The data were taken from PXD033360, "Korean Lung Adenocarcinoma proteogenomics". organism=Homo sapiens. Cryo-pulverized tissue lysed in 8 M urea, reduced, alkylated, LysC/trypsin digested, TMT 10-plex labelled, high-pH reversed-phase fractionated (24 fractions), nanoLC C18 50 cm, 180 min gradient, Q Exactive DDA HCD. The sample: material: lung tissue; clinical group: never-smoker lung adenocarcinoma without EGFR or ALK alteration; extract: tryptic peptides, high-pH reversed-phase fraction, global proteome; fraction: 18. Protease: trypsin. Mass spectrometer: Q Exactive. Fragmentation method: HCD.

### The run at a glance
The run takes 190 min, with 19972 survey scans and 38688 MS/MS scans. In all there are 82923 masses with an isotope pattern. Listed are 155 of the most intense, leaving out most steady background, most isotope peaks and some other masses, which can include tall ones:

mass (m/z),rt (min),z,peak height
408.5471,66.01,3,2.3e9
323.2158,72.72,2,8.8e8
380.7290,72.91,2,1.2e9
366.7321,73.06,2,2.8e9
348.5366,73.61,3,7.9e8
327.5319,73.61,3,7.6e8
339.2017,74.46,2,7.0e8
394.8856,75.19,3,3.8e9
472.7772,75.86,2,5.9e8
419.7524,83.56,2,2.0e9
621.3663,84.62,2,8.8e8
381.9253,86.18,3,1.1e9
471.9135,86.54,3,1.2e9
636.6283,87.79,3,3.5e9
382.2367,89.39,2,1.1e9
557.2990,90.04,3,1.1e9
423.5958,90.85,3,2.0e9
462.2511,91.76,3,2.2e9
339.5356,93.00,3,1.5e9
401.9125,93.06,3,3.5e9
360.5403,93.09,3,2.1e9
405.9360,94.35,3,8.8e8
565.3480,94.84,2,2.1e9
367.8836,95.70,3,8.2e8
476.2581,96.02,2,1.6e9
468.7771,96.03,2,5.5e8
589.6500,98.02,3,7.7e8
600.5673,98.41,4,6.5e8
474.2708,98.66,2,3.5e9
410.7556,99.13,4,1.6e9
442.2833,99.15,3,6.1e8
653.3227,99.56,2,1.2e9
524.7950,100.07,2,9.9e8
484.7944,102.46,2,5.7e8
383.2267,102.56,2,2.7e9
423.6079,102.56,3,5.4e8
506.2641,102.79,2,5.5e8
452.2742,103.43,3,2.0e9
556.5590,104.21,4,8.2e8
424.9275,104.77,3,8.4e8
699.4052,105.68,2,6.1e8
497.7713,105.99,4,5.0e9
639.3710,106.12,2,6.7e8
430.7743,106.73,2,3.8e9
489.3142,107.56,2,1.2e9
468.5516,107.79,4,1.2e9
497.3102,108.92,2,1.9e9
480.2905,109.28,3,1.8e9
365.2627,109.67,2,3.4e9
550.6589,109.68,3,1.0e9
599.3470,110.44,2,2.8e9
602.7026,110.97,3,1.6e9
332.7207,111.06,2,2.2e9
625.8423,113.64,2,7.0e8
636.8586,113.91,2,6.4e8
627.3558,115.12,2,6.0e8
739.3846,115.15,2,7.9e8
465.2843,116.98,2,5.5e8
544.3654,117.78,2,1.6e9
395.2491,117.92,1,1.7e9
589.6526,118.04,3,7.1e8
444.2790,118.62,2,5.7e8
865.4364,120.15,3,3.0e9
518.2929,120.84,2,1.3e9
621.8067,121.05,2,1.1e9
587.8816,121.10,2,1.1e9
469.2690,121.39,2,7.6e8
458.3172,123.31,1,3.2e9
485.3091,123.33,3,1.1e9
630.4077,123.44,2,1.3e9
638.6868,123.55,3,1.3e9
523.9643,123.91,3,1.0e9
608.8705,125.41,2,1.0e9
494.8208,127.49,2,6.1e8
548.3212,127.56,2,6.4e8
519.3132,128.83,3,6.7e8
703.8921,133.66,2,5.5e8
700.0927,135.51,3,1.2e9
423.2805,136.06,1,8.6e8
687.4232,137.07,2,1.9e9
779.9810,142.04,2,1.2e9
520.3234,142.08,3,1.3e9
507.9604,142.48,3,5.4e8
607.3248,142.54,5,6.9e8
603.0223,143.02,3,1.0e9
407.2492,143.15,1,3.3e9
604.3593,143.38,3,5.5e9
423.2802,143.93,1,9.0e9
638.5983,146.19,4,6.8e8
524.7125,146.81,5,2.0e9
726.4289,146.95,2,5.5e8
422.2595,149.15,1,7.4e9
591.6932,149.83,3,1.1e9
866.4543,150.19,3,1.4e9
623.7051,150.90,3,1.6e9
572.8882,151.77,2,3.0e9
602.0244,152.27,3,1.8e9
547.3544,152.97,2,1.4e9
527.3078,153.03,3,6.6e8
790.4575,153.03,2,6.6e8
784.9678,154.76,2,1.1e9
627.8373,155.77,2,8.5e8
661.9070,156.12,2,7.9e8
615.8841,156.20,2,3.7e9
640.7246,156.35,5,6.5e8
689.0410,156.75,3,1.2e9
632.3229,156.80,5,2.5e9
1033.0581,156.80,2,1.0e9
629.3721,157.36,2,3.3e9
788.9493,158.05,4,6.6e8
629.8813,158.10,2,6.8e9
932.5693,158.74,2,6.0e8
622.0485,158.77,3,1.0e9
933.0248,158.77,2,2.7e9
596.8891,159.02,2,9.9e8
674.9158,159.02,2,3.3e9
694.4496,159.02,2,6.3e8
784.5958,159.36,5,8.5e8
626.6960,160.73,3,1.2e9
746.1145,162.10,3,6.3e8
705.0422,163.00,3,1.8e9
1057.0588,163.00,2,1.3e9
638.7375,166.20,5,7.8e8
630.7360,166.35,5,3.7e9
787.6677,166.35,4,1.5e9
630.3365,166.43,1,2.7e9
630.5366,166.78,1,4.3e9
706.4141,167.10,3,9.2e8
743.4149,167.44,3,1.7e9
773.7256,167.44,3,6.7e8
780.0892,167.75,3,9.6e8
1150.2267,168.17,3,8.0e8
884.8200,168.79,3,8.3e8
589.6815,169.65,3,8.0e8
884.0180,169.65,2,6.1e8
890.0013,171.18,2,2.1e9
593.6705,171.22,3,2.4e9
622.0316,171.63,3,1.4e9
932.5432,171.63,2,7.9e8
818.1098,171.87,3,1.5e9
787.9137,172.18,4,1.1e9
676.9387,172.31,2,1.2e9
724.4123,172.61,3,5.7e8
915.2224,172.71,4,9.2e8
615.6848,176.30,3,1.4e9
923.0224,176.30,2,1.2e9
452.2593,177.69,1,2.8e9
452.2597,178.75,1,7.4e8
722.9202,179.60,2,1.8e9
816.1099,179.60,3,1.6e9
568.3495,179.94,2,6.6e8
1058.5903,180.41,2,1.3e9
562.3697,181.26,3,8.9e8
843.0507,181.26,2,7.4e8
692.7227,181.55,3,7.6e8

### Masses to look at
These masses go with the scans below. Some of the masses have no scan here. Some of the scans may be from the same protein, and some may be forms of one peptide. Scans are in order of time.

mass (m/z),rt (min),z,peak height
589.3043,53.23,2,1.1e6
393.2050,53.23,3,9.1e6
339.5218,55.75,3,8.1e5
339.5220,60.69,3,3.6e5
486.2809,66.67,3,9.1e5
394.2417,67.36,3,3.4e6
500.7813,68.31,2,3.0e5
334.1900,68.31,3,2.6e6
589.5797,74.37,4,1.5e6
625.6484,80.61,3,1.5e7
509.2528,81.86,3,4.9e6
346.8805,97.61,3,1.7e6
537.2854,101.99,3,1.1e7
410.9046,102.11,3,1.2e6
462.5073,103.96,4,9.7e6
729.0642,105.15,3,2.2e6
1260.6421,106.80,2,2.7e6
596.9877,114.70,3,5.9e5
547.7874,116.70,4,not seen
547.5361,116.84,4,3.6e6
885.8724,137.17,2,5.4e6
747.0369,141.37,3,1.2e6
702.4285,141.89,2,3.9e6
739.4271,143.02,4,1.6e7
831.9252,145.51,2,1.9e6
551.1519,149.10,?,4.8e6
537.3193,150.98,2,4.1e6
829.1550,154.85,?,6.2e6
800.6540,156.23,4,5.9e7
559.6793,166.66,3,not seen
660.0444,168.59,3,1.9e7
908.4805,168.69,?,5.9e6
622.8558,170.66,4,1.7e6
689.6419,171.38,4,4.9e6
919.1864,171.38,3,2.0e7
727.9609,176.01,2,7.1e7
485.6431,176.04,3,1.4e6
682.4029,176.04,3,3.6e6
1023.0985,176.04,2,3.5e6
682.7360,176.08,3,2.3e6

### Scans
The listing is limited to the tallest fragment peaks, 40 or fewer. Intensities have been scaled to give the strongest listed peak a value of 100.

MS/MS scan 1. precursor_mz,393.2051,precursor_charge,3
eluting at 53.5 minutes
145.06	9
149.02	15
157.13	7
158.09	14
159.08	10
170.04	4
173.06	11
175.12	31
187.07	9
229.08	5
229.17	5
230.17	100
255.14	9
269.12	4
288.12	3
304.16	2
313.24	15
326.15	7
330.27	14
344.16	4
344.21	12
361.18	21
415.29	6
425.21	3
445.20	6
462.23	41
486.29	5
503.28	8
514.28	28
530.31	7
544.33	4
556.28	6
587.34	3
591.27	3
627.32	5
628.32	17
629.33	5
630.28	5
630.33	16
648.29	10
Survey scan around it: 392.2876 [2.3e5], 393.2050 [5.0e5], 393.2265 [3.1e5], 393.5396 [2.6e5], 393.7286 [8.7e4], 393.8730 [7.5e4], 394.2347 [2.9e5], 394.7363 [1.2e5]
Peak identities: 230.17 tag ion, 462.23 y4, 175.12 y1, 361.18 y3, 158.09 y1-NH3, 173.06 b2, 648.29 y6, 145.06 a2, 503.28 y7^2, 530.31 b3, 445.20 y4-NH3, 630.28 y6-H2O, 344.16 y3-NH3, 544.33 internal K(tmt)GE, 288.12 internal GET, 587.34 b4, 591.27 y5, 304.16 y2
Rank 1: GDK(tmt)GETGER (prob. 0.99)
From: Collagen alpha-1(III) chain (COL3A1, P02461)

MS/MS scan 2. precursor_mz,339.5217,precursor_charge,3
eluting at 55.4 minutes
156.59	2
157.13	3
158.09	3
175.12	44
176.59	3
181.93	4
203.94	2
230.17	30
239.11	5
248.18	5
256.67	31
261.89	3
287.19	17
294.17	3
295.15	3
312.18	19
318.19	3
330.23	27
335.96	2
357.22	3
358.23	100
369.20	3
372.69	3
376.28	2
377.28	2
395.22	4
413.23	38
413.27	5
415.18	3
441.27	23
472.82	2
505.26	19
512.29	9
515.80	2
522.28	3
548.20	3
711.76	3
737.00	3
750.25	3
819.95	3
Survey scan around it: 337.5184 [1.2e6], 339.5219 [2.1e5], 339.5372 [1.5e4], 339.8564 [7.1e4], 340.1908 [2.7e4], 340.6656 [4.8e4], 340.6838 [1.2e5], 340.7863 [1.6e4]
Peak identities: 358.23 b2, 175.12 y1, 413.23 y3, 230.17 tag ion, 330.23 a2, 441.27 b3-CH4SO, 312.18 y2, 505.26 b3, 287.19 b1, 512.29 y4, 239.11 internal TH, 395.22 y3-H2O, 294.17 y2-H2O, 158.09 y1-NH3, 318.19 prec-CH4SO^3, 295.15 y2-NH3, 156.59 y2^2
Rank 1: (tmt)-GAM(ox)VTHR (prob. 0.99)
From: Long-chain-fatty-acid--CoA ligase 1 (ACSL1, P33121)

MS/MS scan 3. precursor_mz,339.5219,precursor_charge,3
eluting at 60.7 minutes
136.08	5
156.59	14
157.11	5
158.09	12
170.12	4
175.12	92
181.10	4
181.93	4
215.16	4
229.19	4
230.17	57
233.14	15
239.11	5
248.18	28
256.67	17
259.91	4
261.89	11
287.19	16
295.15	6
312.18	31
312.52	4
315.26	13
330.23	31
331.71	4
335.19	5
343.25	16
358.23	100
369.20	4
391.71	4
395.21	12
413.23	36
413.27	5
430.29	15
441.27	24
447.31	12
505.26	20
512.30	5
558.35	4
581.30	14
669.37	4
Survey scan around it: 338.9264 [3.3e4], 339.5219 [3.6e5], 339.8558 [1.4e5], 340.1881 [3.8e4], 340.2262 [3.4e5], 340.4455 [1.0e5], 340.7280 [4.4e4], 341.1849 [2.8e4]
The same precursor as scan 2, but 5 min later. The peaks in common include scan 2's b1, b2, b3, y1, y2, y2^2, y3 and y4.
Peak identities: 358.23 b2, 175.12 y1, 230.17 tag ion, 413.23 y3, 312.18 y2, 330.23 a2, 441.27 b3-CH4SO, 505.26 b3, 287.19 b1, 156.59 y2^2, 158.09 y1-NH3, 395.21 y3-H2O, 295.15 y2-NH3, 239.11 internal TH, 157.11 y1-H2O, 512.30 y4
Rank 1: (tmt)-GAM(ox)VTHR (prob. 0.99)
From: Long-chain-fatty-acid--CoA ligase 1 (ACSL1, P33121)

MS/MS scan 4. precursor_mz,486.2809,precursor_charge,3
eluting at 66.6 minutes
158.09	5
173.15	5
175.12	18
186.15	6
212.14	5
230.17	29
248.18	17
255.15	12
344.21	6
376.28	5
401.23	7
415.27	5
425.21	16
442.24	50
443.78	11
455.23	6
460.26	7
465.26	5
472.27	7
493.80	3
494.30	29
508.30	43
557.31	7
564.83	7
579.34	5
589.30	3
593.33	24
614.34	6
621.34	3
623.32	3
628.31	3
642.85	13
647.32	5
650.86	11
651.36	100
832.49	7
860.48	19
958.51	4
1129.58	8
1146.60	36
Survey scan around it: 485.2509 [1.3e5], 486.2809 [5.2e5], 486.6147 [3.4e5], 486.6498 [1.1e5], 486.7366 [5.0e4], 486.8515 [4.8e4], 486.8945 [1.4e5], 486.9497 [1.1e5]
Peak identities: 442.24 y4, 508.30 b6^2, 230.17 tag ion, 593.33 b8^2, 175.12 y1, 425.21 y4-NH3, 255.15 y2-NH3, 443.78 b5^2, 557.31 y9^2, 564.83 b7^2, 401.23 b2, 472.27 b3, 344.21 b1, 158.09 y1-NH3, 415.27 b4^2, 628.31 y6
Rank 1: (tmt)-NGAK(tmt)GEP(ox)GPR (prob. 0.90)
From: Collagen alpha-1(III) chain (COL3A1, P02461)

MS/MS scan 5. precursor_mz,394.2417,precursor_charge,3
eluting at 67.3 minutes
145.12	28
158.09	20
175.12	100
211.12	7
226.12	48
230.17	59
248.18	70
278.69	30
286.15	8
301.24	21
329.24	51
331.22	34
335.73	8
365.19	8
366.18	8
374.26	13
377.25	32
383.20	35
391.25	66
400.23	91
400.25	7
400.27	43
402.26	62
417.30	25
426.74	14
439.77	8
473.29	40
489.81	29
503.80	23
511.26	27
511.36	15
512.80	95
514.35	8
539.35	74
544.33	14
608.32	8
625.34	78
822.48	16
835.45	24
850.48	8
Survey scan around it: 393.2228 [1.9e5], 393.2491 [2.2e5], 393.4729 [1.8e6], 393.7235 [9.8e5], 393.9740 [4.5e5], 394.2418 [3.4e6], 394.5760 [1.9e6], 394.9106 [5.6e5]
Peak identities: 175.12 y1, 400.23 y3, 625.34 y5, 539.35 b3-NH3, 391.25 b5^2, 230.17 tag ion, 329.24 b1, 226.12 internal PQ, 400.27 b2, 383.20 y3-NH3, 278.69 b3^2, 511.26 y4-NH3, 835.45 y7-NH3, 503.80 b7^2, 301.24 a1, 158.09 y1-NH3, 426.74 y7^2, 286.15 y2-NH3, 608.32 y5-NH3, 439.77 b6^2
Rank 1: (tmt)-VARPQPQR (prob. 0.99)
From: Retrotransposon-like protein 1 (RTL1, A6NKG5)

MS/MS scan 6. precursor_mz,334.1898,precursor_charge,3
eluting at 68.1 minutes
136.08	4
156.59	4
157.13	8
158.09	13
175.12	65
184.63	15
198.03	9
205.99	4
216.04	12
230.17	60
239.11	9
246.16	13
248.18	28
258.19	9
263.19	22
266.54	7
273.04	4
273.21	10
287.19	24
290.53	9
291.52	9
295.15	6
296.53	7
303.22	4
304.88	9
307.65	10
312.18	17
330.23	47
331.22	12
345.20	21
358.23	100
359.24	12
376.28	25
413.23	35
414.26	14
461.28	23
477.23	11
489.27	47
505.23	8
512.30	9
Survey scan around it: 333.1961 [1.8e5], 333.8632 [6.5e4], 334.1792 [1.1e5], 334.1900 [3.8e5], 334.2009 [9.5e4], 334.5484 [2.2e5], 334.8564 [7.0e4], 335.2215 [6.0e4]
Against scan 2, this peptide measures about 16.00 Da lighter. The peaks in common include scan 2's b1, b2, y1, y2, y2^2, y3 and y4. Moved by the same mass: scan 2's b3 to 489.27.
Peak identities: 358.23 b2, 175.12 y1, 230.17 tag ion, 330.23 a2, 489.27 b3, 413.23 y3, 287.19 b1, 461.28 a3, 312.18 y2, 158.09 y1-NH3, 512.30 y4, 239.11 internal TH, 295.15 y2-NH3, 156.59 y2^2
Rank 1: (tmt)-GAMVTHR (prob. 0.99)
From: Long-chain-fatty-acid--CoA ligase 1 (ACSL1, P33121)

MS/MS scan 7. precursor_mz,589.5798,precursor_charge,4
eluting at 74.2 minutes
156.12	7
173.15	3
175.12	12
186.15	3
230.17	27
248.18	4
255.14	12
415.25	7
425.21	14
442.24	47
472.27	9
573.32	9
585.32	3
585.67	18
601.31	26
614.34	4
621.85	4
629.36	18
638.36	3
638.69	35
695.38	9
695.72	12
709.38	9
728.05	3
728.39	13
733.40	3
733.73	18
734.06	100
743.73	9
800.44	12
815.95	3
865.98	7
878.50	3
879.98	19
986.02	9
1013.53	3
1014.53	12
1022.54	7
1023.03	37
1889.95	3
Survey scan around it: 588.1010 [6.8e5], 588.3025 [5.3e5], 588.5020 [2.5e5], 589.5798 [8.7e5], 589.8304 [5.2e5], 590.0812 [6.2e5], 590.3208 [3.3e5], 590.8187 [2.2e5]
Peak identities: 442.24 y4, 638.69 b14^3, 230.17 tag ion, 601.31 b5, 585.67 y13^3, 425.21 y4-NH3, 695.72 b16^3 13C, 175.12 y1, 255.14 y2-NH3, 573.32 a5, 472.27 b4, 695.38 b16^3, 415.25 b3, 614.34 y10^2, 621.85 b9^2, 585.32 prec-NH3^4
Rank 1: (tmt)-GGAGEP(ox)GK(tmt)NGAK(tmt)GEP(ox)GPR (prob. 0.40)
From: Collagen alpha-1(III) chain (COL3A1, P02461), if the peptide is right

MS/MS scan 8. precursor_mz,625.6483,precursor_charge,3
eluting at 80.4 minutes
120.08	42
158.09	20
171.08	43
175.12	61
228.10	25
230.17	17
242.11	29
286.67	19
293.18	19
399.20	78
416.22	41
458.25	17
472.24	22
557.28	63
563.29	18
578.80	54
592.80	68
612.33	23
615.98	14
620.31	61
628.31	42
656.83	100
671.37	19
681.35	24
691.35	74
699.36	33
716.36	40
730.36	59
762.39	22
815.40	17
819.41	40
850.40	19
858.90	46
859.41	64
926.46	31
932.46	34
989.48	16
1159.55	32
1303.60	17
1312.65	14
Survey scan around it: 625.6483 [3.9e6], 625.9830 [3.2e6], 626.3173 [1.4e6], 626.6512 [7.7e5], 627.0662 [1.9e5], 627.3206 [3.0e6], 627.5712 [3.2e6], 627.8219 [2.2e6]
Peak identities: 656.83 b13^2, 399.20 y4-NH3, 691.35 y7, 592.80 b11^2, 557.28 b10^2, 175.12 y1, 620.31 y6, 730.36 b14^2, 171.08 internal P(ox)G, 628.31 b12^2, 120.08 imm F, 416.22 y4, 819.41 y9, 932.46 y10, 699.36 b5-NH3, 1159.55 y13, 926.46 b8-NH3, 242.11 internal P(ox)GA, 228.10 internal P(ox)GG, 612.33 b4-NH3, 762.39 y8, 472.24 b8^2, 158.09 y1-NH3, 286.67 b3^2, 563.29 y5, 815.40 b16^2, 1303.60 y15, 230.17 tag ion, 989.48 y11, 1312.65 b13
Rank 1: (tmt)-GERGSP(ox)GGP(ox)GAAGFP(ox)GAR (prob. 0.75)
From: Collagen alpha-1(III) chain (COL3A1, P02461), if the peptide is right

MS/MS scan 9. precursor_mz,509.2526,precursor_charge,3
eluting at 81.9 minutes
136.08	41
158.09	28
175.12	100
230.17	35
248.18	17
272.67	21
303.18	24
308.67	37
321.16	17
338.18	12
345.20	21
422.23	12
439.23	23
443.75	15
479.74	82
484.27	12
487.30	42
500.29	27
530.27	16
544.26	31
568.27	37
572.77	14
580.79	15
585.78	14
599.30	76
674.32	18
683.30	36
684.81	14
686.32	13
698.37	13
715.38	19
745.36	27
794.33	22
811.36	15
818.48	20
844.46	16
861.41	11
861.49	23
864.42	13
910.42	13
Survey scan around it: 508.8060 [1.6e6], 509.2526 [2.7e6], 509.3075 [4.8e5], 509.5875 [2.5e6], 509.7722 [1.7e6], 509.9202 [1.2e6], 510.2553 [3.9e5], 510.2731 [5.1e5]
Peak identities: 175.12 y1, 479.74 b6^2, 599.30 b3-NH3, 136.08 imm Y, 308.67 b3^2, 568.27 y4, 683.30 y5, 230.17 tag ion, 544.26 b7^2, 158.09 y1-NH3, 439.23 y3, 794.33 y6-NH3, 345.20 b1, 321.16 y2-NH3, 811.36 y6, 585.78 b8-H2O^2, 910.42 y7, 698.37 b4-NH3, 338.18 y2, 484.27 b2-NH3, 422.23 b5^2
Rank 1: (tmt)-DRDVQDETYR (prob. 0.99)
From: Pseudouridylate synthase 1 homolog (PUS1, Q9Y606)

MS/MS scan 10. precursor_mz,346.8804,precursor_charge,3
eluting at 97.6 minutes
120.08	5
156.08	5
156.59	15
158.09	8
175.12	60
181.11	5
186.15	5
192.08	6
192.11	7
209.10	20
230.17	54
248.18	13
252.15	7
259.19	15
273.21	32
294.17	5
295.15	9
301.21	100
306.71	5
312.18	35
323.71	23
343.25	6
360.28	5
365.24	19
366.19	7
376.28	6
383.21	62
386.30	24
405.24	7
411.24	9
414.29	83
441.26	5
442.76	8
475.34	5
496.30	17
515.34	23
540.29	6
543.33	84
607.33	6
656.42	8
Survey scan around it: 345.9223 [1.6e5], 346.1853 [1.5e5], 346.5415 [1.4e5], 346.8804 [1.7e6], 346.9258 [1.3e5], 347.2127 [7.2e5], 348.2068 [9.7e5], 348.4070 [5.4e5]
Peak identities: 301.21 b1, 543.33 b3, 414.29 b2, 383.21 y3, 175.12 y1, 230.17 tag ion, 312.18 y2, 273.21 a1, 386.30 a2, 515.34 a3, 209.10 internal AH, 496.30 y4, 156.59 y2^2, 295.15 y2-NH3, 158.09 y1-NH3, 656.42 b4, 192.11 y3^2, 366.19 y3-NH3, 607.33 y5-H2O, 181.11 internal AH-CO, 294.17 y2-H2O
Rank 1: (tmt)-ALELAHR (prob. 0.99)
From: Coiled-coil domain-containing protein 88B (CCDC88B, A6NC98)

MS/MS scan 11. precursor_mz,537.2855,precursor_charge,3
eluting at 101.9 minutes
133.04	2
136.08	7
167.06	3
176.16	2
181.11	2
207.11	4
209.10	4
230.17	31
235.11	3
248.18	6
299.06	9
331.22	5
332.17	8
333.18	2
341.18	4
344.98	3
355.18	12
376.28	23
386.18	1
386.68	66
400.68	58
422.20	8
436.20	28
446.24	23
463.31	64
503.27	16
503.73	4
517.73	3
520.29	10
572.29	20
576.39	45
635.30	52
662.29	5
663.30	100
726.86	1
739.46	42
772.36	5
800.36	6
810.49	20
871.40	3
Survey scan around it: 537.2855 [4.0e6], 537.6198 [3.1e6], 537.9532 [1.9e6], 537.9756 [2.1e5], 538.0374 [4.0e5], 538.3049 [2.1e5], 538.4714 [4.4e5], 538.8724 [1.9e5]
Peak identities: 663.30 b4, 463.31 y2, 400.68 b5^2, 635.30 a4, 576.39 y3, 739.46 y4, 230.17 tag ion, 436.20 b6^2, 446.24 b2, 376.28 y1, 810.49 y5, 503.27 b3, 136.08 imm Y, 800.36 b5, 331.22 b1, 772.36 a5, 209.10 internal HA, 207.11 internal AY-CO, 871.40 b6, 517.73 b7^2, 235.11 internal AY, 133.04 imm C(cam), 181.11 internal HA-CO
Rank 1: (tmt)-TDGC(cam)HAYLSK(tmt) (prob. 0.99)
From: Adenylyl cyclase-associated protein 1 (CAP1, Q01518)

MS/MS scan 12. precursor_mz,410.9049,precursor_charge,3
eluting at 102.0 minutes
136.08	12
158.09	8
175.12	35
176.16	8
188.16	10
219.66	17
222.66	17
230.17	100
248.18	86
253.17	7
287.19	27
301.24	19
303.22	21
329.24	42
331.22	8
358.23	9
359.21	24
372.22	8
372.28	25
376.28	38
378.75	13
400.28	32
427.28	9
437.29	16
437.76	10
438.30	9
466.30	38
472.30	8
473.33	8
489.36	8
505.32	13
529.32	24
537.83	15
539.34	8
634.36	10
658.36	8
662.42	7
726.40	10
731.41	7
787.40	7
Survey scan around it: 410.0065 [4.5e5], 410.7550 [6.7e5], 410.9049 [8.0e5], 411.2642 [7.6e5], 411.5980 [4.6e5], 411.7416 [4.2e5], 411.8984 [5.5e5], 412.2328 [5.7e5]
Peak identities: 230.17 tag ion, 175.12 y1, 400.28 b2, 287.19 b1, 372.28 a2, 529.32 b3, 222.66 y3^2, 427.28 y3-NH3, 158.09 y1-NH3, 658.36 b4, 331.22 y2, 787.40 b5
Rank 1: (tmt)-GLEEELRR (prob. 0.99)
From: Coiled-coil domain-containing protein 88B (CCDC88B, A6NC98)

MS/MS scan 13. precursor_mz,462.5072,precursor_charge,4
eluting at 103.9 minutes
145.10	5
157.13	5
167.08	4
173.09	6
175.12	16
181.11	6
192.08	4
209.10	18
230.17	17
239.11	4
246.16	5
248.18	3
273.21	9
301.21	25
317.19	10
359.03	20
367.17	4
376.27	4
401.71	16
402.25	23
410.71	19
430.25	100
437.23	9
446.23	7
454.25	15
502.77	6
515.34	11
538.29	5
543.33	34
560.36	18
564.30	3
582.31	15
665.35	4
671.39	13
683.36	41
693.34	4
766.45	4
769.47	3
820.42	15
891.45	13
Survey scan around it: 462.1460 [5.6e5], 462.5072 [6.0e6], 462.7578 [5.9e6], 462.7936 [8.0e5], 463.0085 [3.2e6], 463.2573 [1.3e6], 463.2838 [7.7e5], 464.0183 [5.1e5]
Peak identities: 430.25 b2, 683.36 y6, 543.33 b3, 301.21 b1, 402.25 a2, 410.71 y7^2, 209.10 internal AH, 230.17 tag ion, 401.71 y7-H2O^2, 175.12 y1, 582.31 y5, 820.42 y7, 454.25 y4, 891.45 y8, 671.39 b4, 515.34 a3, 317.19 y3, 437.23 y4-NH3, 273.21 a1, 446.23 y8^2, 173.09 internal TA, 181.11 internal AH-CO, 502.77 y9^2, 145.10 internal TA-CO, 538.29 y10^2, 246.16 y2, 239.11 internal HT, 665.35 y6-H2O, 367.17 internal HTQ
Rank 1: (tmt)-AELQTALAHTQHAAR (prob. 0.99)
From: Golgin subfamily A member 2 (GOLGA2, Q08379)

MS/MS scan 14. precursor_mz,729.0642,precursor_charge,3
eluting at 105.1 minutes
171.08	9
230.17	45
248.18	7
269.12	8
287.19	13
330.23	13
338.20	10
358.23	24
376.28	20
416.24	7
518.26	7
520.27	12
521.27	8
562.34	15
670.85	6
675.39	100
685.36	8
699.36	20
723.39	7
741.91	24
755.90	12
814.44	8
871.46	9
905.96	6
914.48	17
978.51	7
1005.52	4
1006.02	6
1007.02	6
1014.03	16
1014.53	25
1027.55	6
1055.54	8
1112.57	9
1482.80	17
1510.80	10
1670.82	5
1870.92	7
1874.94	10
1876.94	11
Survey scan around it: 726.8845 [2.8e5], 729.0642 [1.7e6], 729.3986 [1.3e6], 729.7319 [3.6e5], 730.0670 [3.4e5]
Peak identities: 675.39 y4, 230.17 tag ion, 358.23 b2, 376.28 y1, 699.36 b13^2, 914.48 y16^2, 1482.80 a14, 562.34 y3, 330.23 a2, 287.19 b1, 755.90 b14^2, 1510.80 b14, 338.20 y4^2, 871.46 b7-NH3, 171.08 internal P(ox)G, 1112.57 b10-NH3, 1055.54 b9-NH3, 814.44 b6-NH3, 269.12 internal GPN, 416.24 b6^2, 723.39 prec-NH3^3, 905.96 y16-NH3^2, 670.85 b12^2
Rank 1: (tmt)-GAP(ox)GFRGP(ox)AGPNGIP(ox)GEK(tmt) (prob. 0.35)
From: Collagen alpha-1(III) chain (COL3A1, P02461), if the peptide is right

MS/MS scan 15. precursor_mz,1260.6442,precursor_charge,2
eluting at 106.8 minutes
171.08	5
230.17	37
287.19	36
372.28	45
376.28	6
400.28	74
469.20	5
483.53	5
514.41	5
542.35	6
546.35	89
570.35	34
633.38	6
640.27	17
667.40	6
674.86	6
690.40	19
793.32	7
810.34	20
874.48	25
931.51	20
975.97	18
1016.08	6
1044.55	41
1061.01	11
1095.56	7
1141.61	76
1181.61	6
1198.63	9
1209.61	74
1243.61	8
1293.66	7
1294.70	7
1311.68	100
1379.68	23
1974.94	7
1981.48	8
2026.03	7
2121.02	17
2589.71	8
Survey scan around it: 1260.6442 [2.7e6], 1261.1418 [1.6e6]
Peak identities: 1311.68 y12, 546.35 y3, 1141.61 y10, 400.28 b2, 1209.61 b11, 372.28 a2, 1044.55 y9, 230.17 tag ion, 287.19 b1, 570.35 b4, 874.48 y7, 1379.68 b13, 931.51 y8, 690.40 y5, 975.97 y19^2, 2121.02 y21, 1061.01 y21^2, 1198.63 y11, 1974.94 b20, 1095.56 b10, 1293.66 y12-H2O, 633.38 y4, 1181.61 y11-NH3, 667.40 b5, 376.28 y1, 542.35 a4, 171.08 internal P(ox)G, 469.20 internal PP(ox)GSN
Rank 1: (tmt)-GLP(ox)GPP(ox)GSNGNP(ox)GPP(ox)GPSGSP(ox)GK(tmt) (prob. 0.75)
From: Collagen alpha-1(III) chain (COL3A1, P02461), if the peptide is right

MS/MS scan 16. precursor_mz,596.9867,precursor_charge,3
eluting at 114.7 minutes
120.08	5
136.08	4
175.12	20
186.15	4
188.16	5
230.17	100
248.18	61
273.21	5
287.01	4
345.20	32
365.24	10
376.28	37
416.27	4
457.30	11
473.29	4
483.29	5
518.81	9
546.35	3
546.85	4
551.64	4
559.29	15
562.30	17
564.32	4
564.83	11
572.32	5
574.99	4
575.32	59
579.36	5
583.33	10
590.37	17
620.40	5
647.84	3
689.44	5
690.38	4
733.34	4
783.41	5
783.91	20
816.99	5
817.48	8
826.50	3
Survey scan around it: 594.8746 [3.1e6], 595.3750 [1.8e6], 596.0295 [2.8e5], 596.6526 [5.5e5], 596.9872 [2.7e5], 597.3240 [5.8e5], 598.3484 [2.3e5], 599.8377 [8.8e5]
Peak identities: no ion series assigned
Rank 1: no reliable match

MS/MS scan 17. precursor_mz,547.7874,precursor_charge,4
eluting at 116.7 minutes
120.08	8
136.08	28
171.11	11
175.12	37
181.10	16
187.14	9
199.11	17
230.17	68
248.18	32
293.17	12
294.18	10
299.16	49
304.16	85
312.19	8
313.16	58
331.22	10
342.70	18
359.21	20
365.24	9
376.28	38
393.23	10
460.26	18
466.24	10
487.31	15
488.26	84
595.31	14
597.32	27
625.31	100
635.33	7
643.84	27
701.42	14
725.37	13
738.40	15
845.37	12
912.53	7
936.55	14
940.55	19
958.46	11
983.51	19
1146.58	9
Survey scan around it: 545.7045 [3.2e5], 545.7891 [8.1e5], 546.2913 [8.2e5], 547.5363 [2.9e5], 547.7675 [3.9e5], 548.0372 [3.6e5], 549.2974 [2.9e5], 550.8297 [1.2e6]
Peak identities: 625.31 b3, 304.16 y2, 488.26 b2, 230.17 tag ion, 313.16 b3^2, 175.12 y1, 136.08 imm Y, 597.32 a3, 643.84 y11^2, 359.21 b1, 460.26 a2, 199.11 internal PT, 181.10 internal PT-H2O, 738.40 b4, 595.31 y10^2, 725.37 y12^2, 845.37 y7-NH3, 171.11 internal IG, 958.46 y8-NH3, 331.22 a1, 294.18 internal PTI-H2O, 312.19 internal PTI
Rank 1: (tmt)-EEHIYPTIIGTERDER isolated at M+1 (prob. 0.99)
From: Pseudouridylate synthase 1 homolog (PUS1, Q9Y606)

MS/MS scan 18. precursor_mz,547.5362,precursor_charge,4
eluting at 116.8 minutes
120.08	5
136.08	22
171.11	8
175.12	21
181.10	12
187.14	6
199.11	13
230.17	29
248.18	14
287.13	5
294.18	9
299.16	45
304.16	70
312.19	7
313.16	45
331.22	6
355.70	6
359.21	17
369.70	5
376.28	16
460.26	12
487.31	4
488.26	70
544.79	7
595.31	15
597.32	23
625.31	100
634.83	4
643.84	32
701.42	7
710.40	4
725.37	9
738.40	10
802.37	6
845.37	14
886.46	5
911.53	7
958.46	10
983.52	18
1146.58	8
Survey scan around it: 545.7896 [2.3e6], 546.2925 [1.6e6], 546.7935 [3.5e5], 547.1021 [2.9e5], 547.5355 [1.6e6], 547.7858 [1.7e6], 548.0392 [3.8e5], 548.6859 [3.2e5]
Peak identities: 625.31 b3, 304.16 y2, 488.26 b2, 313.16 b3^2, 643.84 y11^2, 230.17 tag ion, 597.32 a3, 136.08 imm Y, 175.12 y1, 359.21 b1, 595.31 y10^2, 845.37 y7-NH3, 199.11 internal PT, 460.26 a2, 181.10 internal PT-H2O, 738.40 b4, 958.46 y8-NH3, 294.18 internal PTI-H2O, 725.37 y12^2, 171.11 internal IG, 544.79 y9^2, 312.19 internal PTI, 331.22 a1, 369.70 b4^2, 287.13 y2-NH3, 710.40 a4, 634.83 y11-H2O^2
Rank 1: (tmt)-EEHIYPTIIGTERDER (prob. 0.99)
From: Pseudouridylate synthase 1 homolog (PUS1, Q9Y606)

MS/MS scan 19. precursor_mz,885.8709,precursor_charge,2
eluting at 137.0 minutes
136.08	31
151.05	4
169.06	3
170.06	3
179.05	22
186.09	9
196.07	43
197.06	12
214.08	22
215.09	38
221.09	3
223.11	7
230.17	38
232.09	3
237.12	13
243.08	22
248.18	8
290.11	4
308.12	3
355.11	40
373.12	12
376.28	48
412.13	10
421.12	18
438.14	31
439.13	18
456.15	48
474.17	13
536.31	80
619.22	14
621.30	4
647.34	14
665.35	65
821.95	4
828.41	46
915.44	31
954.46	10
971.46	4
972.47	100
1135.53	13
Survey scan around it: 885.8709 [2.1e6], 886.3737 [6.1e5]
Peak identities: no ion series assigned
Rank 1: no confident match

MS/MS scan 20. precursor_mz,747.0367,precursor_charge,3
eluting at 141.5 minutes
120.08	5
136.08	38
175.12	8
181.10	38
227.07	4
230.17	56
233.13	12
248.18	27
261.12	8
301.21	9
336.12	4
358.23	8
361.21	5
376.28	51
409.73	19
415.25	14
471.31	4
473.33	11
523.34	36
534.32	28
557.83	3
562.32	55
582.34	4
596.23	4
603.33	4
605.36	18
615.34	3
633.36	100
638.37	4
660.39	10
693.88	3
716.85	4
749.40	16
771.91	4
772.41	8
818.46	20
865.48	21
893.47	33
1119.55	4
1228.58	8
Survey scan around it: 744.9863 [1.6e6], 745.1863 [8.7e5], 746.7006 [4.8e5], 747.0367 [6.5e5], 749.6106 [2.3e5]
Peak identities: 633.36 b5, 230.17 tag ion, 562.32 b4, 376.28 y1, 136.08 imm Y, 523.34 y2, 893.47 b7, 534.32 a4, 865.48 a7, 818.46 y5-CH4SO, 605.36 a5, 415.25 b3, 233.13 internal PY-CO, 301.21 b1, 261.12 internal PY, 1228.58 b10, 358.23 b2, 120.08 imm F, 638.37 y3, 336.12 internal YGD, 596.23 internal PYYGD, 1119.55 y8-CH4SO, 615.34 b5-H2O
Rank 1: (tmt)-AGGFAPYYGDEPM(ox)DFK(tmt) (prob. 0.90)
From: Collagen alpha-1(III) chain (COL3A1, P02461)

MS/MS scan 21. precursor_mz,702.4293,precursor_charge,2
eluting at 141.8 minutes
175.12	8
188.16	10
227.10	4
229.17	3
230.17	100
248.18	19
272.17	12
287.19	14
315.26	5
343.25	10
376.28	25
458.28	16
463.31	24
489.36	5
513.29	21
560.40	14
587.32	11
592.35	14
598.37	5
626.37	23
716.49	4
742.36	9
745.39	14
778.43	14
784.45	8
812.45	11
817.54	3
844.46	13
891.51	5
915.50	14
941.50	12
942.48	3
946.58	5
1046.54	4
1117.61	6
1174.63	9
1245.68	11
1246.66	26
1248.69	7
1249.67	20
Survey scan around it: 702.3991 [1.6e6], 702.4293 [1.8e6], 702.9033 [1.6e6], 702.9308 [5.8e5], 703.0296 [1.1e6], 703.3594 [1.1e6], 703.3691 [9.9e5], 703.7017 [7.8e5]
Peak identities: 230.17 tag ion, 376.28 y1, 458.28 b2, 560.40 y3, 745.39 b5, 915.50 b7, 844.46 b6, 587.32 b3, 343.25 b1, 946.58 y7, 315.26 a1, 489.36 y2, 716.49 y5, 817.54 y6
Rank 1: (tmt)-LDETGVALK(tmt) (prob. 0.99)
From: DNA topoisomerase 2-beta (TOP2B, Q02880)

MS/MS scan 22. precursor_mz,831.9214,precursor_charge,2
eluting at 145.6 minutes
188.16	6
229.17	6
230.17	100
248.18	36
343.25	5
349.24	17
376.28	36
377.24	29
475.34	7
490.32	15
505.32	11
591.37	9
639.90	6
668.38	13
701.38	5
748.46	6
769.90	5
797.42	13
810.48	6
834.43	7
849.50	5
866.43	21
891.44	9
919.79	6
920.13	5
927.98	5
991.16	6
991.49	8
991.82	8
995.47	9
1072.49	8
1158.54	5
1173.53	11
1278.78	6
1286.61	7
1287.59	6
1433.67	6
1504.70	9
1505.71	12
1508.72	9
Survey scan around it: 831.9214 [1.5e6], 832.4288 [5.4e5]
Peak identities: 230.17 tag ion, 376.28 y1, 377.24 b1, 866.43 b5, 349.24 a1, 490.32 b2, 797.42 y4, 668.38 y3, 505.32 y2, 1173.53 y7, 995.47 b6, 591.37 b3, 1072.49 y6, 1286.61 y8, 1287.59 b8, 1158.54 b7
Rank 1: (tmt)-FLTC(cam)DEYEK(tmt) (prob. 0.90)
From: Inositol 1,4,5-trisphosphate-gated calcium channel ITPR2 (ITPR2, Q14571)

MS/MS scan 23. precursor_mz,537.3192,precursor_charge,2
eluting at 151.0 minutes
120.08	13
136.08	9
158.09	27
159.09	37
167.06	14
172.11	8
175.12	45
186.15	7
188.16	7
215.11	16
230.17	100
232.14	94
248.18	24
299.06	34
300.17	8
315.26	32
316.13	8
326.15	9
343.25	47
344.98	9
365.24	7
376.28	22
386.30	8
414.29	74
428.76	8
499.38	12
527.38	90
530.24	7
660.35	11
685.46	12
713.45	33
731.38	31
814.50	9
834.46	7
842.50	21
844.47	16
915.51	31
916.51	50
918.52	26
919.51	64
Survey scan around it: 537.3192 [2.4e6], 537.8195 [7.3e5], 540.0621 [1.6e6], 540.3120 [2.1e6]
Peak identities: 230.17 tag ion, 232.14 y2, 527.38 b3, 414.29 b2, 343.25 b1, 175.12 y1, 159.09 imm W, 713.45 b4, 315.26 a1, 731.38 y6, 158.09 y1-NH3, 842.50 b5, 215.11 y2-NH3, 685.46 a4, 499.38 a3, 660.35 y5, 814.50 a5, 386.30 a2, 316.13 internal WE, 300.17 internal LW, 530.24 y4-NH3
Rank 1: (tmt)-LALWEGR (prob. 0.99)
From: FERM, ARHGEF and pleckstrin domain-containing protein 1 (FARP1, Q9Y4F1)

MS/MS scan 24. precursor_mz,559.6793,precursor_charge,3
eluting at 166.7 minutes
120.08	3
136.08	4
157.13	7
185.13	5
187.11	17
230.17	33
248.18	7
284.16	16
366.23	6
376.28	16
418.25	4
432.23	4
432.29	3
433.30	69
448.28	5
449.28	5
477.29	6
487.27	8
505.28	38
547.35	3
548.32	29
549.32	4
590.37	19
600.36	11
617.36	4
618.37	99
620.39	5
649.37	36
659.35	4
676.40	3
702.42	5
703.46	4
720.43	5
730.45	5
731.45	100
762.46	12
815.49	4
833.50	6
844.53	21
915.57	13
Peak identities: 731.45 b5, 618.37 b4, 433.30 y2, 505.28 b3, 649.37 y4, 230.17 tag ion, 548.32 y3, 844.53 b6, 590.37 a4, 376.28 y1, 915.57 b7, 762.46 y5, 600.36 b4-H2O, 487.27 b3-H2O, 157.13 internal IA-CO, 477.29 a3, 833.50 y6, 185.13 internal IA, 418.25 b2, 815.49 y6-H2O, 703.46 a5
Rank 1: (tmt)-TSSIIIALTDGK(tmt) (prob. 0.99)
From: Anthrax toxin receptor 2 (ANTXR2, P58335)

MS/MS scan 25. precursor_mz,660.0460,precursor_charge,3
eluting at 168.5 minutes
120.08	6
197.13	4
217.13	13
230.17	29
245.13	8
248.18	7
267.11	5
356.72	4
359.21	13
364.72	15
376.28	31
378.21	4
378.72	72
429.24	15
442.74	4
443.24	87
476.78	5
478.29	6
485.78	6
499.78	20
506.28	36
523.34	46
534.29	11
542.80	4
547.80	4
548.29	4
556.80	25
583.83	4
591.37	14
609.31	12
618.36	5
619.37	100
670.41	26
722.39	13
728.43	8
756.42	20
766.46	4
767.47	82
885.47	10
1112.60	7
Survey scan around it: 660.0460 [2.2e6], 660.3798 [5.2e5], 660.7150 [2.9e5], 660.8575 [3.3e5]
Peak identities: 619.37 b3, 443.24 b5^2, 767.47 y4, 378.72 b4^2, 523.34 y2, 506.28 b2, 376.28 y1, 230.17 tag ion, 670.41 y3, 556.80 b7^2, 756.42 b4, 499.78 b6^2, 591.37 a3, 217.13 internal PF-CO, 359.21 b1, 885.47 b5, 245.13 internal PF, 728.43 a4, 1112.60 b7, 120.08 imm F, 478.29 a2, 267.11 internal HE, 548.29 b7-H2O^2 13C, 197.13 internal VP, 547.80 b7-H2O^2
Rank 1: (tmt)-EFLHELNVPFFK(tmt) (prob. 0.99)
From: N-acetylneuraminate-9-phosphate synthase (NANS, Q9NR45)

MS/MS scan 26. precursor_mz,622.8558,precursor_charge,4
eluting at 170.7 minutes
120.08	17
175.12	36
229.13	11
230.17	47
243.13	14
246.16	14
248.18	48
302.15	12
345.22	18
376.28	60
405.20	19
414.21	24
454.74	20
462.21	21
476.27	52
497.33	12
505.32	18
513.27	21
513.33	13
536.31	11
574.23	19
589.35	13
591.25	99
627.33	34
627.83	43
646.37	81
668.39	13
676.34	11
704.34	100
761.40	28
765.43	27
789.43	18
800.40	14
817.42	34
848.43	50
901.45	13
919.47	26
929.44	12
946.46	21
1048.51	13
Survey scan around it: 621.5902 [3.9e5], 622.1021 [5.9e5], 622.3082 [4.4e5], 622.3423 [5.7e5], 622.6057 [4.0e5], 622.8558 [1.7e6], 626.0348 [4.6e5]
Peak identities: 376.28 y1, 230.17 tag ion, 627.83 b10^2 13C, 627.33 b10^2, 765.43 y4, 414.21 b6^2, 513.27 b8^2, 454.74 b7-H2O^2, 405.20 b6-H2O^2, 505.32 y2, 668.39 y3
Rank 1: (tmt)-NMGAHSVVLDLLQIPYEK(tmt) isolated at M+3 (prob. 0.90)
From: Inositol 1,4,5-trisphosphate-gated calcium channel ITPR2 (ITPR2, Q14571)

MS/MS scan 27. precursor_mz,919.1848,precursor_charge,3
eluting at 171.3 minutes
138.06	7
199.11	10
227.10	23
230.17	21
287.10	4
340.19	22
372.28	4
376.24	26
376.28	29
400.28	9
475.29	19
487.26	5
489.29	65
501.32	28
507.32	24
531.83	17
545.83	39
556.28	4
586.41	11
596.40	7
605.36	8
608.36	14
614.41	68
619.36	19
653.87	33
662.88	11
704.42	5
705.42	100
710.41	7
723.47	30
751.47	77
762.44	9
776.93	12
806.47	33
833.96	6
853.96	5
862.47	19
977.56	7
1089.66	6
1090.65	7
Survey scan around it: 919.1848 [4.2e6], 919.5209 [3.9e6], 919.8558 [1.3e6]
Peak identities: 705.42 y4, 751.47 b5, 614.41 b4, 489.29 b7^2, 545.83 b8^2, 653.87 b10-H2O^2, 806.47 y5, 723.47 a5, 376.28 y1, 501.32 b3, 376.24 b5^2, 507.32 y2, 227.10 internal PE, 340.19 internal PEL, 230.17 tag ion, 619.36 b9^2, 862.47 b14^2, 608.36 y3, 776.93 b12^2, 586.41 a4, 662.88 b10^2, 199.11 internal TP, 400.28 b2, 977.56 b7, 1090.65 b8, 596.40 b4-H2O, 710.41 b11-H2O^2, 833.96 b13^2, 1089.66 y8, 487.26 internal PELF, 853.96 b14-NH3^2, 372.28 a2, 287.10 internal DNG
Rank 1: (tmt)-GITLHPELFSIDNGLLTPTMK(tmt) (prob. 0.99)
From: Long-chain-fatty-acid--CoA ligase 1 (ACSL1, P33121)

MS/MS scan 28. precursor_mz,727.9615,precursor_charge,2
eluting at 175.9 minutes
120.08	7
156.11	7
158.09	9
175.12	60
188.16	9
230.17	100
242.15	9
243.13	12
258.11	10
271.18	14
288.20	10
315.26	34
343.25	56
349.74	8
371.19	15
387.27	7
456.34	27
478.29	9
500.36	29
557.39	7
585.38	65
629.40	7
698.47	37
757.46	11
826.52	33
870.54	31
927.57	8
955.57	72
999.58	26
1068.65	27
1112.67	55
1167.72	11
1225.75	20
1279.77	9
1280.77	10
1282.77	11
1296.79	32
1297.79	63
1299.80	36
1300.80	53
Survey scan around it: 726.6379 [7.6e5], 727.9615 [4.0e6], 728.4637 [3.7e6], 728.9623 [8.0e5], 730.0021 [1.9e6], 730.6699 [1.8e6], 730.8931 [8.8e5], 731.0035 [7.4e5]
Peak identities: 230.17 tag ion, 955.57 b6, 585.38 b3, 175.12 y1, 343.25 b1, 1112.67 y9, 698.47 b4, 315.26 a1, 826.52 b5, 870.54 y7, 500.36 y4, 1068.65 b7, 456.34 b2, 999.58 y8, 371.19 internal ELQ, 271.18 y2-NH3, 243.13 internal LE, 757.46 y6, 1167.72 b8, 258.11 internal QE, 288.20 y2, 158.09 y1-NH3, 242.15 internal LQ, 927.57 a6, 387.27 y3, 557.39 a3, 629.40 y5
Rank 1: (tmt)-LLELQELVLR (prob. 0.99)
From: Golgin subfamily A member 2 (GOLGA2, Q08379) (or a close relative)

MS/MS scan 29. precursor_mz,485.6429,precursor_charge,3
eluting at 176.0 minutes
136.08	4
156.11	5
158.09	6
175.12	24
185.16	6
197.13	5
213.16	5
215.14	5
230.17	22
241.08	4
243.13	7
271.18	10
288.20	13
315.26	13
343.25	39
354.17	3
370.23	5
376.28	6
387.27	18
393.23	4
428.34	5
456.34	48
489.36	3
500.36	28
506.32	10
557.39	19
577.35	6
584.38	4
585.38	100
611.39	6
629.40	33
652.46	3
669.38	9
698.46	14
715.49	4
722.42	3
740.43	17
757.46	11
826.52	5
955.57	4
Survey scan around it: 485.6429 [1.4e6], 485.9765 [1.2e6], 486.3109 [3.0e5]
Same neutral mass as scan 28, at another charge and at about the same time. Recurring here: that scan's b5, b6, y1, y2, y3, y4, y5 and y6.
Peak identities: 585.38 b3, 456.34 b2, 343.25 b1, 629.40 y5, 500.36 y4, 175.12 y1, 230.17 tag ion, 557.39 a3, 387.27 y3, 740.43 y6-NH3, 698.46 b4, 315.26 a1, 288.20 y2, 757.46 y6, 271.18 y2-NH3, 243.13 internal LE, 185.16 internal LV-CO, 158.09 y1-NH3, 611.39 y5-H2O, 213.16 internal LV, 215.14 internal LE-CO, 370.23 y6-H2O^2, 826.52 b5, 428.34 a2, 955.57 b6
Rank 1: (tmt)-LLELQELVLR (prob. 0.99)
From: Golgin subfamily A member 2 (GOLGA2, Q08379) (or a close relative)

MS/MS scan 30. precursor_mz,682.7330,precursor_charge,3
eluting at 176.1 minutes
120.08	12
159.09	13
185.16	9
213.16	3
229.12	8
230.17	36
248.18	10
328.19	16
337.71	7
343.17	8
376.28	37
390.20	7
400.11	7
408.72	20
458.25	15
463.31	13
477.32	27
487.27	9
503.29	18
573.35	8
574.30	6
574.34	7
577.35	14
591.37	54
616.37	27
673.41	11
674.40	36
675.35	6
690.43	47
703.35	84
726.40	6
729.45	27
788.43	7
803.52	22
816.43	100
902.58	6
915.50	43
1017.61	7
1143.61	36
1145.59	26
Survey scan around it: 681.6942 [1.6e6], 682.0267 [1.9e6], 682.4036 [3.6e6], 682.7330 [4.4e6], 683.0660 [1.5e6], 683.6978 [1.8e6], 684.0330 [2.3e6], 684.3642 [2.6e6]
Peak identities: 816.43 b6, 703.35 b5, 591.37 y3, 690.43 y4, 915.50 b7, 376.28 y1, 1143.61 b9, 230.17 tag ion, 477.32 y2, 803.52 y5, 328.19 internal VID, 673.41 y4-NH3, 185.16 internal LV-CO, 487.27 b3, 573.35 y3-H2O, 229.12 internal ID, 788.43 a6, 574.34 y3-NH3, 1017.61 y7, 675.35 a5, 902.58 y6, 574.30 b4, 213.16 internal LV
Rank 1: (tmt)-EGASELVIDVIVNTK(tmt) isolated at M+1 (prob. 0.99)
From: Inositol 1,4,5-trisphosphate-gated calcium channel ITPR2 (ITPR2, Q14571)

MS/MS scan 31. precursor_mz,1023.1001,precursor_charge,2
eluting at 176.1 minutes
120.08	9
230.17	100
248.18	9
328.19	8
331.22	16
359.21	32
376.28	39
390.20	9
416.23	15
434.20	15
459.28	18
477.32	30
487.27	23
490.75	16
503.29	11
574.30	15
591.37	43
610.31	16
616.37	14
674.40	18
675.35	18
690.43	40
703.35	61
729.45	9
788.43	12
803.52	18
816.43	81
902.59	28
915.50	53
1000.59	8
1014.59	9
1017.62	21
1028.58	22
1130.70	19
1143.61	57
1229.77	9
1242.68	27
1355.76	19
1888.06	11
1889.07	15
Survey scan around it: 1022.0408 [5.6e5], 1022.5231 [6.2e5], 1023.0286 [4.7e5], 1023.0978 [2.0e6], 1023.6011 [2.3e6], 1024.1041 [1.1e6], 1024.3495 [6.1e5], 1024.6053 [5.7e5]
Peak identities: 230.17 tag ion, 816.43 b6, 703.35 b5, 1143.61 b9, 915.50 b7, 591.37 y3, 690.43 y4, 376.28 y1, 359.21 b1, 477.32 y2, 902.59 y6, 1242.68 b10, 487.27 b3, 1028.58 b8, 1017.62 y7, 1355.76 b11, 1130.70 y8, 459.28 a3, 803.52 y5, 675.35 a5, 331.22 a1, 416.23 b2, 574.30 b4, 788.43 a6, 1229.77 y9, 1014.59 prec-NH3^2, 328.19 internal VID, 1000.59 y7-NH3
Rank 1: (tmt)-EGASELVIDVIVNTK(tmt) (prob. 0.99)
From: Inositol 1,4,5-trisphosphate-gated calcium channel ITPR2 (ITPR2, Q14571)

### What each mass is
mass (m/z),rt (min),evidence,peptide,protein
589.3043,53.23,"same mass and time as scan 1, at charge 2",GDK(tmt)GETGER,COL3A1
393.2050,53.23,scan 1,GDK(tmt)GETGER,COL3A1
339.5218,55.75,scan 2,(tmt)-GAM(ox)VTHR,ACSL1
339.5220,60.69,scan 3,(tmt)-GAM(ox)VTHR,ACSL1
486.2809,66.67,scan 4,(tmt)-NGAK(tmt)GEP(ox)GPR,COL3A1
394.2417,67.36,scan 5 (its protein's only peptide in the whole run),(tmt)-VARPQPQR,RTL1 (rests on one peptide)
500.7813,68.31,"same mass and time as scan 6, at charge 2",(tmt)-GAMVTHR,ACSL1
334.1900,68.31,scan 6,(tmt)-GAMVTHR,ACSL1
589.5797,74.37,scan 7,(tmt)-GGAGEP(ox)GK(tmt)NGAK(tmt)GEP(ox)GPR (only a guess),"COL3A1, if the peptide is right"
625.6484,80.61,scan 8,(tmt)-GERGSP(ox)GGP(ox)GAAGFP(ox)GAR (uncertain),"COL3A1, if the peptide is right"
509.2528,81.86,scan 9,(tmt)-DRDVQDETYR,PUS1
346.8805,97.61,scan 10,(tmt)-ALELAHR,CCDC88B
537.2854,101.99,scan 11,(tmt)-TDGC(cam)HAYLSK(tmt),CAP1
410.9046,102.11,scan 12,(tmt)-GLEEELRR,CCDC88B
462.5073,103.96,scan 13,(tmt)-AELQTALAHTQHAAR,GOLGA2
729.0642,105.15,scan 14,(tmt)-GAP(ox)GFRGP(ox)AGPNGIP(ox)GEK(tmt) (only a guess),"COL3A1, if the peptide is right"
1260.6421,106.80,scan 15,(tmt)-GLP(ox)GPP(ox)GSNGNP(ox)GPP(ox)GPSGSP(ox)GK(tmt) (uncertain),"COL3A1, if the peptide is right"
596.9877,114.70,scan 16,no label,-
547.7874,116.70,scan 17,(tmt)-EEHIYPTIIGTERDER isolated at M+1,PUS1
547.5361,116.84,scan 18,(tmt)-EEHIYPTIIGTERDER,PUS1
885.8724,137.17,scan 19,no label,-
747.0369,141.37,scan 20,(tmt)-AGGFAPYYGDEPM(ox)DFK(tmt),COL3A1
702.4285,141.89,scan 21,(tmt)-LDETGVALK(tmt),TOP2B
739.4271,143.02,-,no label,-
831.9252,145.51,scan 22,(tmt)-FLTC(cam)DEYEK(tmt),ITPR2
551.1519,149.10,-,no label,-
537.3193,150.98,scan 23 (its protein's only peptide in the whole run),(tmt)-LALWEGR,FARP1 (rests on one peptide)
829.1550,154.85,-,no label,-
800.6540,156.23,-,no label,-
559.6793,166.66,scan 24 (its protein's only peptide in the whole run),(tmt)-TSSIIIALTDGK(tmt),ANTXR2 (rests on one peptide)
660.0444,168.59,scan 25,(tmt)-EFLHELNVPFFK(tmt),NANS
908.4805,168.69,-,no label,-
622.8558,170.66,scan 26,(tmt)-NMGAHSVVLDLLQIPYEK(tmt) isolated at M+3,ITPR2
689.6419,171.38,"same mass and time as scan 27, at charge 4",(tmt)-GITLHPELFSIDNGLLTPTMK(tmt),ACSL1
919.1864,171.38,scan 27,(tmt)-GITLHPELFSIDNGLLTPTMK(tmt),ACSL1
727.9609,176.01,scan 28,(tmt)-LLELQELVLR,GOLGA2 (or a close relative)
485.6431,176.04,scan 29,(tmt)-LLELQELVLR,GOLGA2 (or a close relative)
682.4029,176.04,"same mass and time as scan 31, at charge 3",(tmt)-EGASELVIDVIVNTK(tmt),ITPR2
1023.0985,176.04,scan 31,(tmt)-EGASELVIDVIVNTK(tmt),ITPR2
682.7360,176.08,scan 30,(tmt)-EGASELVIDVIVNTK(tmt) isolated at M+1,ITPR2

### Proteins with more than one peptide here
- Scans 1, 4 and 20: 3 peptides of Collagen alpha-1(III) chain (COL3A1, P02461). These scans cover residues 437-446, 1092-1100 and 1213-1228 of its 1466 residues. Scans 7, 8, 14 and 15 may belong here too.
- Scans 2, 3, 6 and 27: 2 peptides of Long-chain-fatty-acid--CoA ligase 1 (ACSL1, P33121). These scans cover residues 285-291 and 655-675 of its 698 residues.
- Scans 9, 17 and 18: 2 peptides of Pseudouridylate synthase 1 homolog (PUS1, Q9Y606). These scans cover residues 214-223 and 370-385 of its 427 residues.
- Scans 10 and 12: 2 peptides of Coiled-coil domain-containing protein 88B (CCDC88B, A6NC98). These scans cover residues 1108-1114 and 1153-1160 of its 1476 residues.
- Scans 13, 28 and 29: 2 peptides of Golgin subfamily A member 2 (GOLGA2, Q08379). These scans cover residues 231-245 and 882-891 of its 1002 residues. 1 of the peptides could also come from a close relative.
- Scans 22, 26, 30 and 31: 3 peptides of Inositol 1,4,5-trisphosphate-gated calcium channel ITPR2 (ITPR2, Q14571). These scans cover residues 250-258, 1209-1226 and 1752-1766 of its 2701 residues.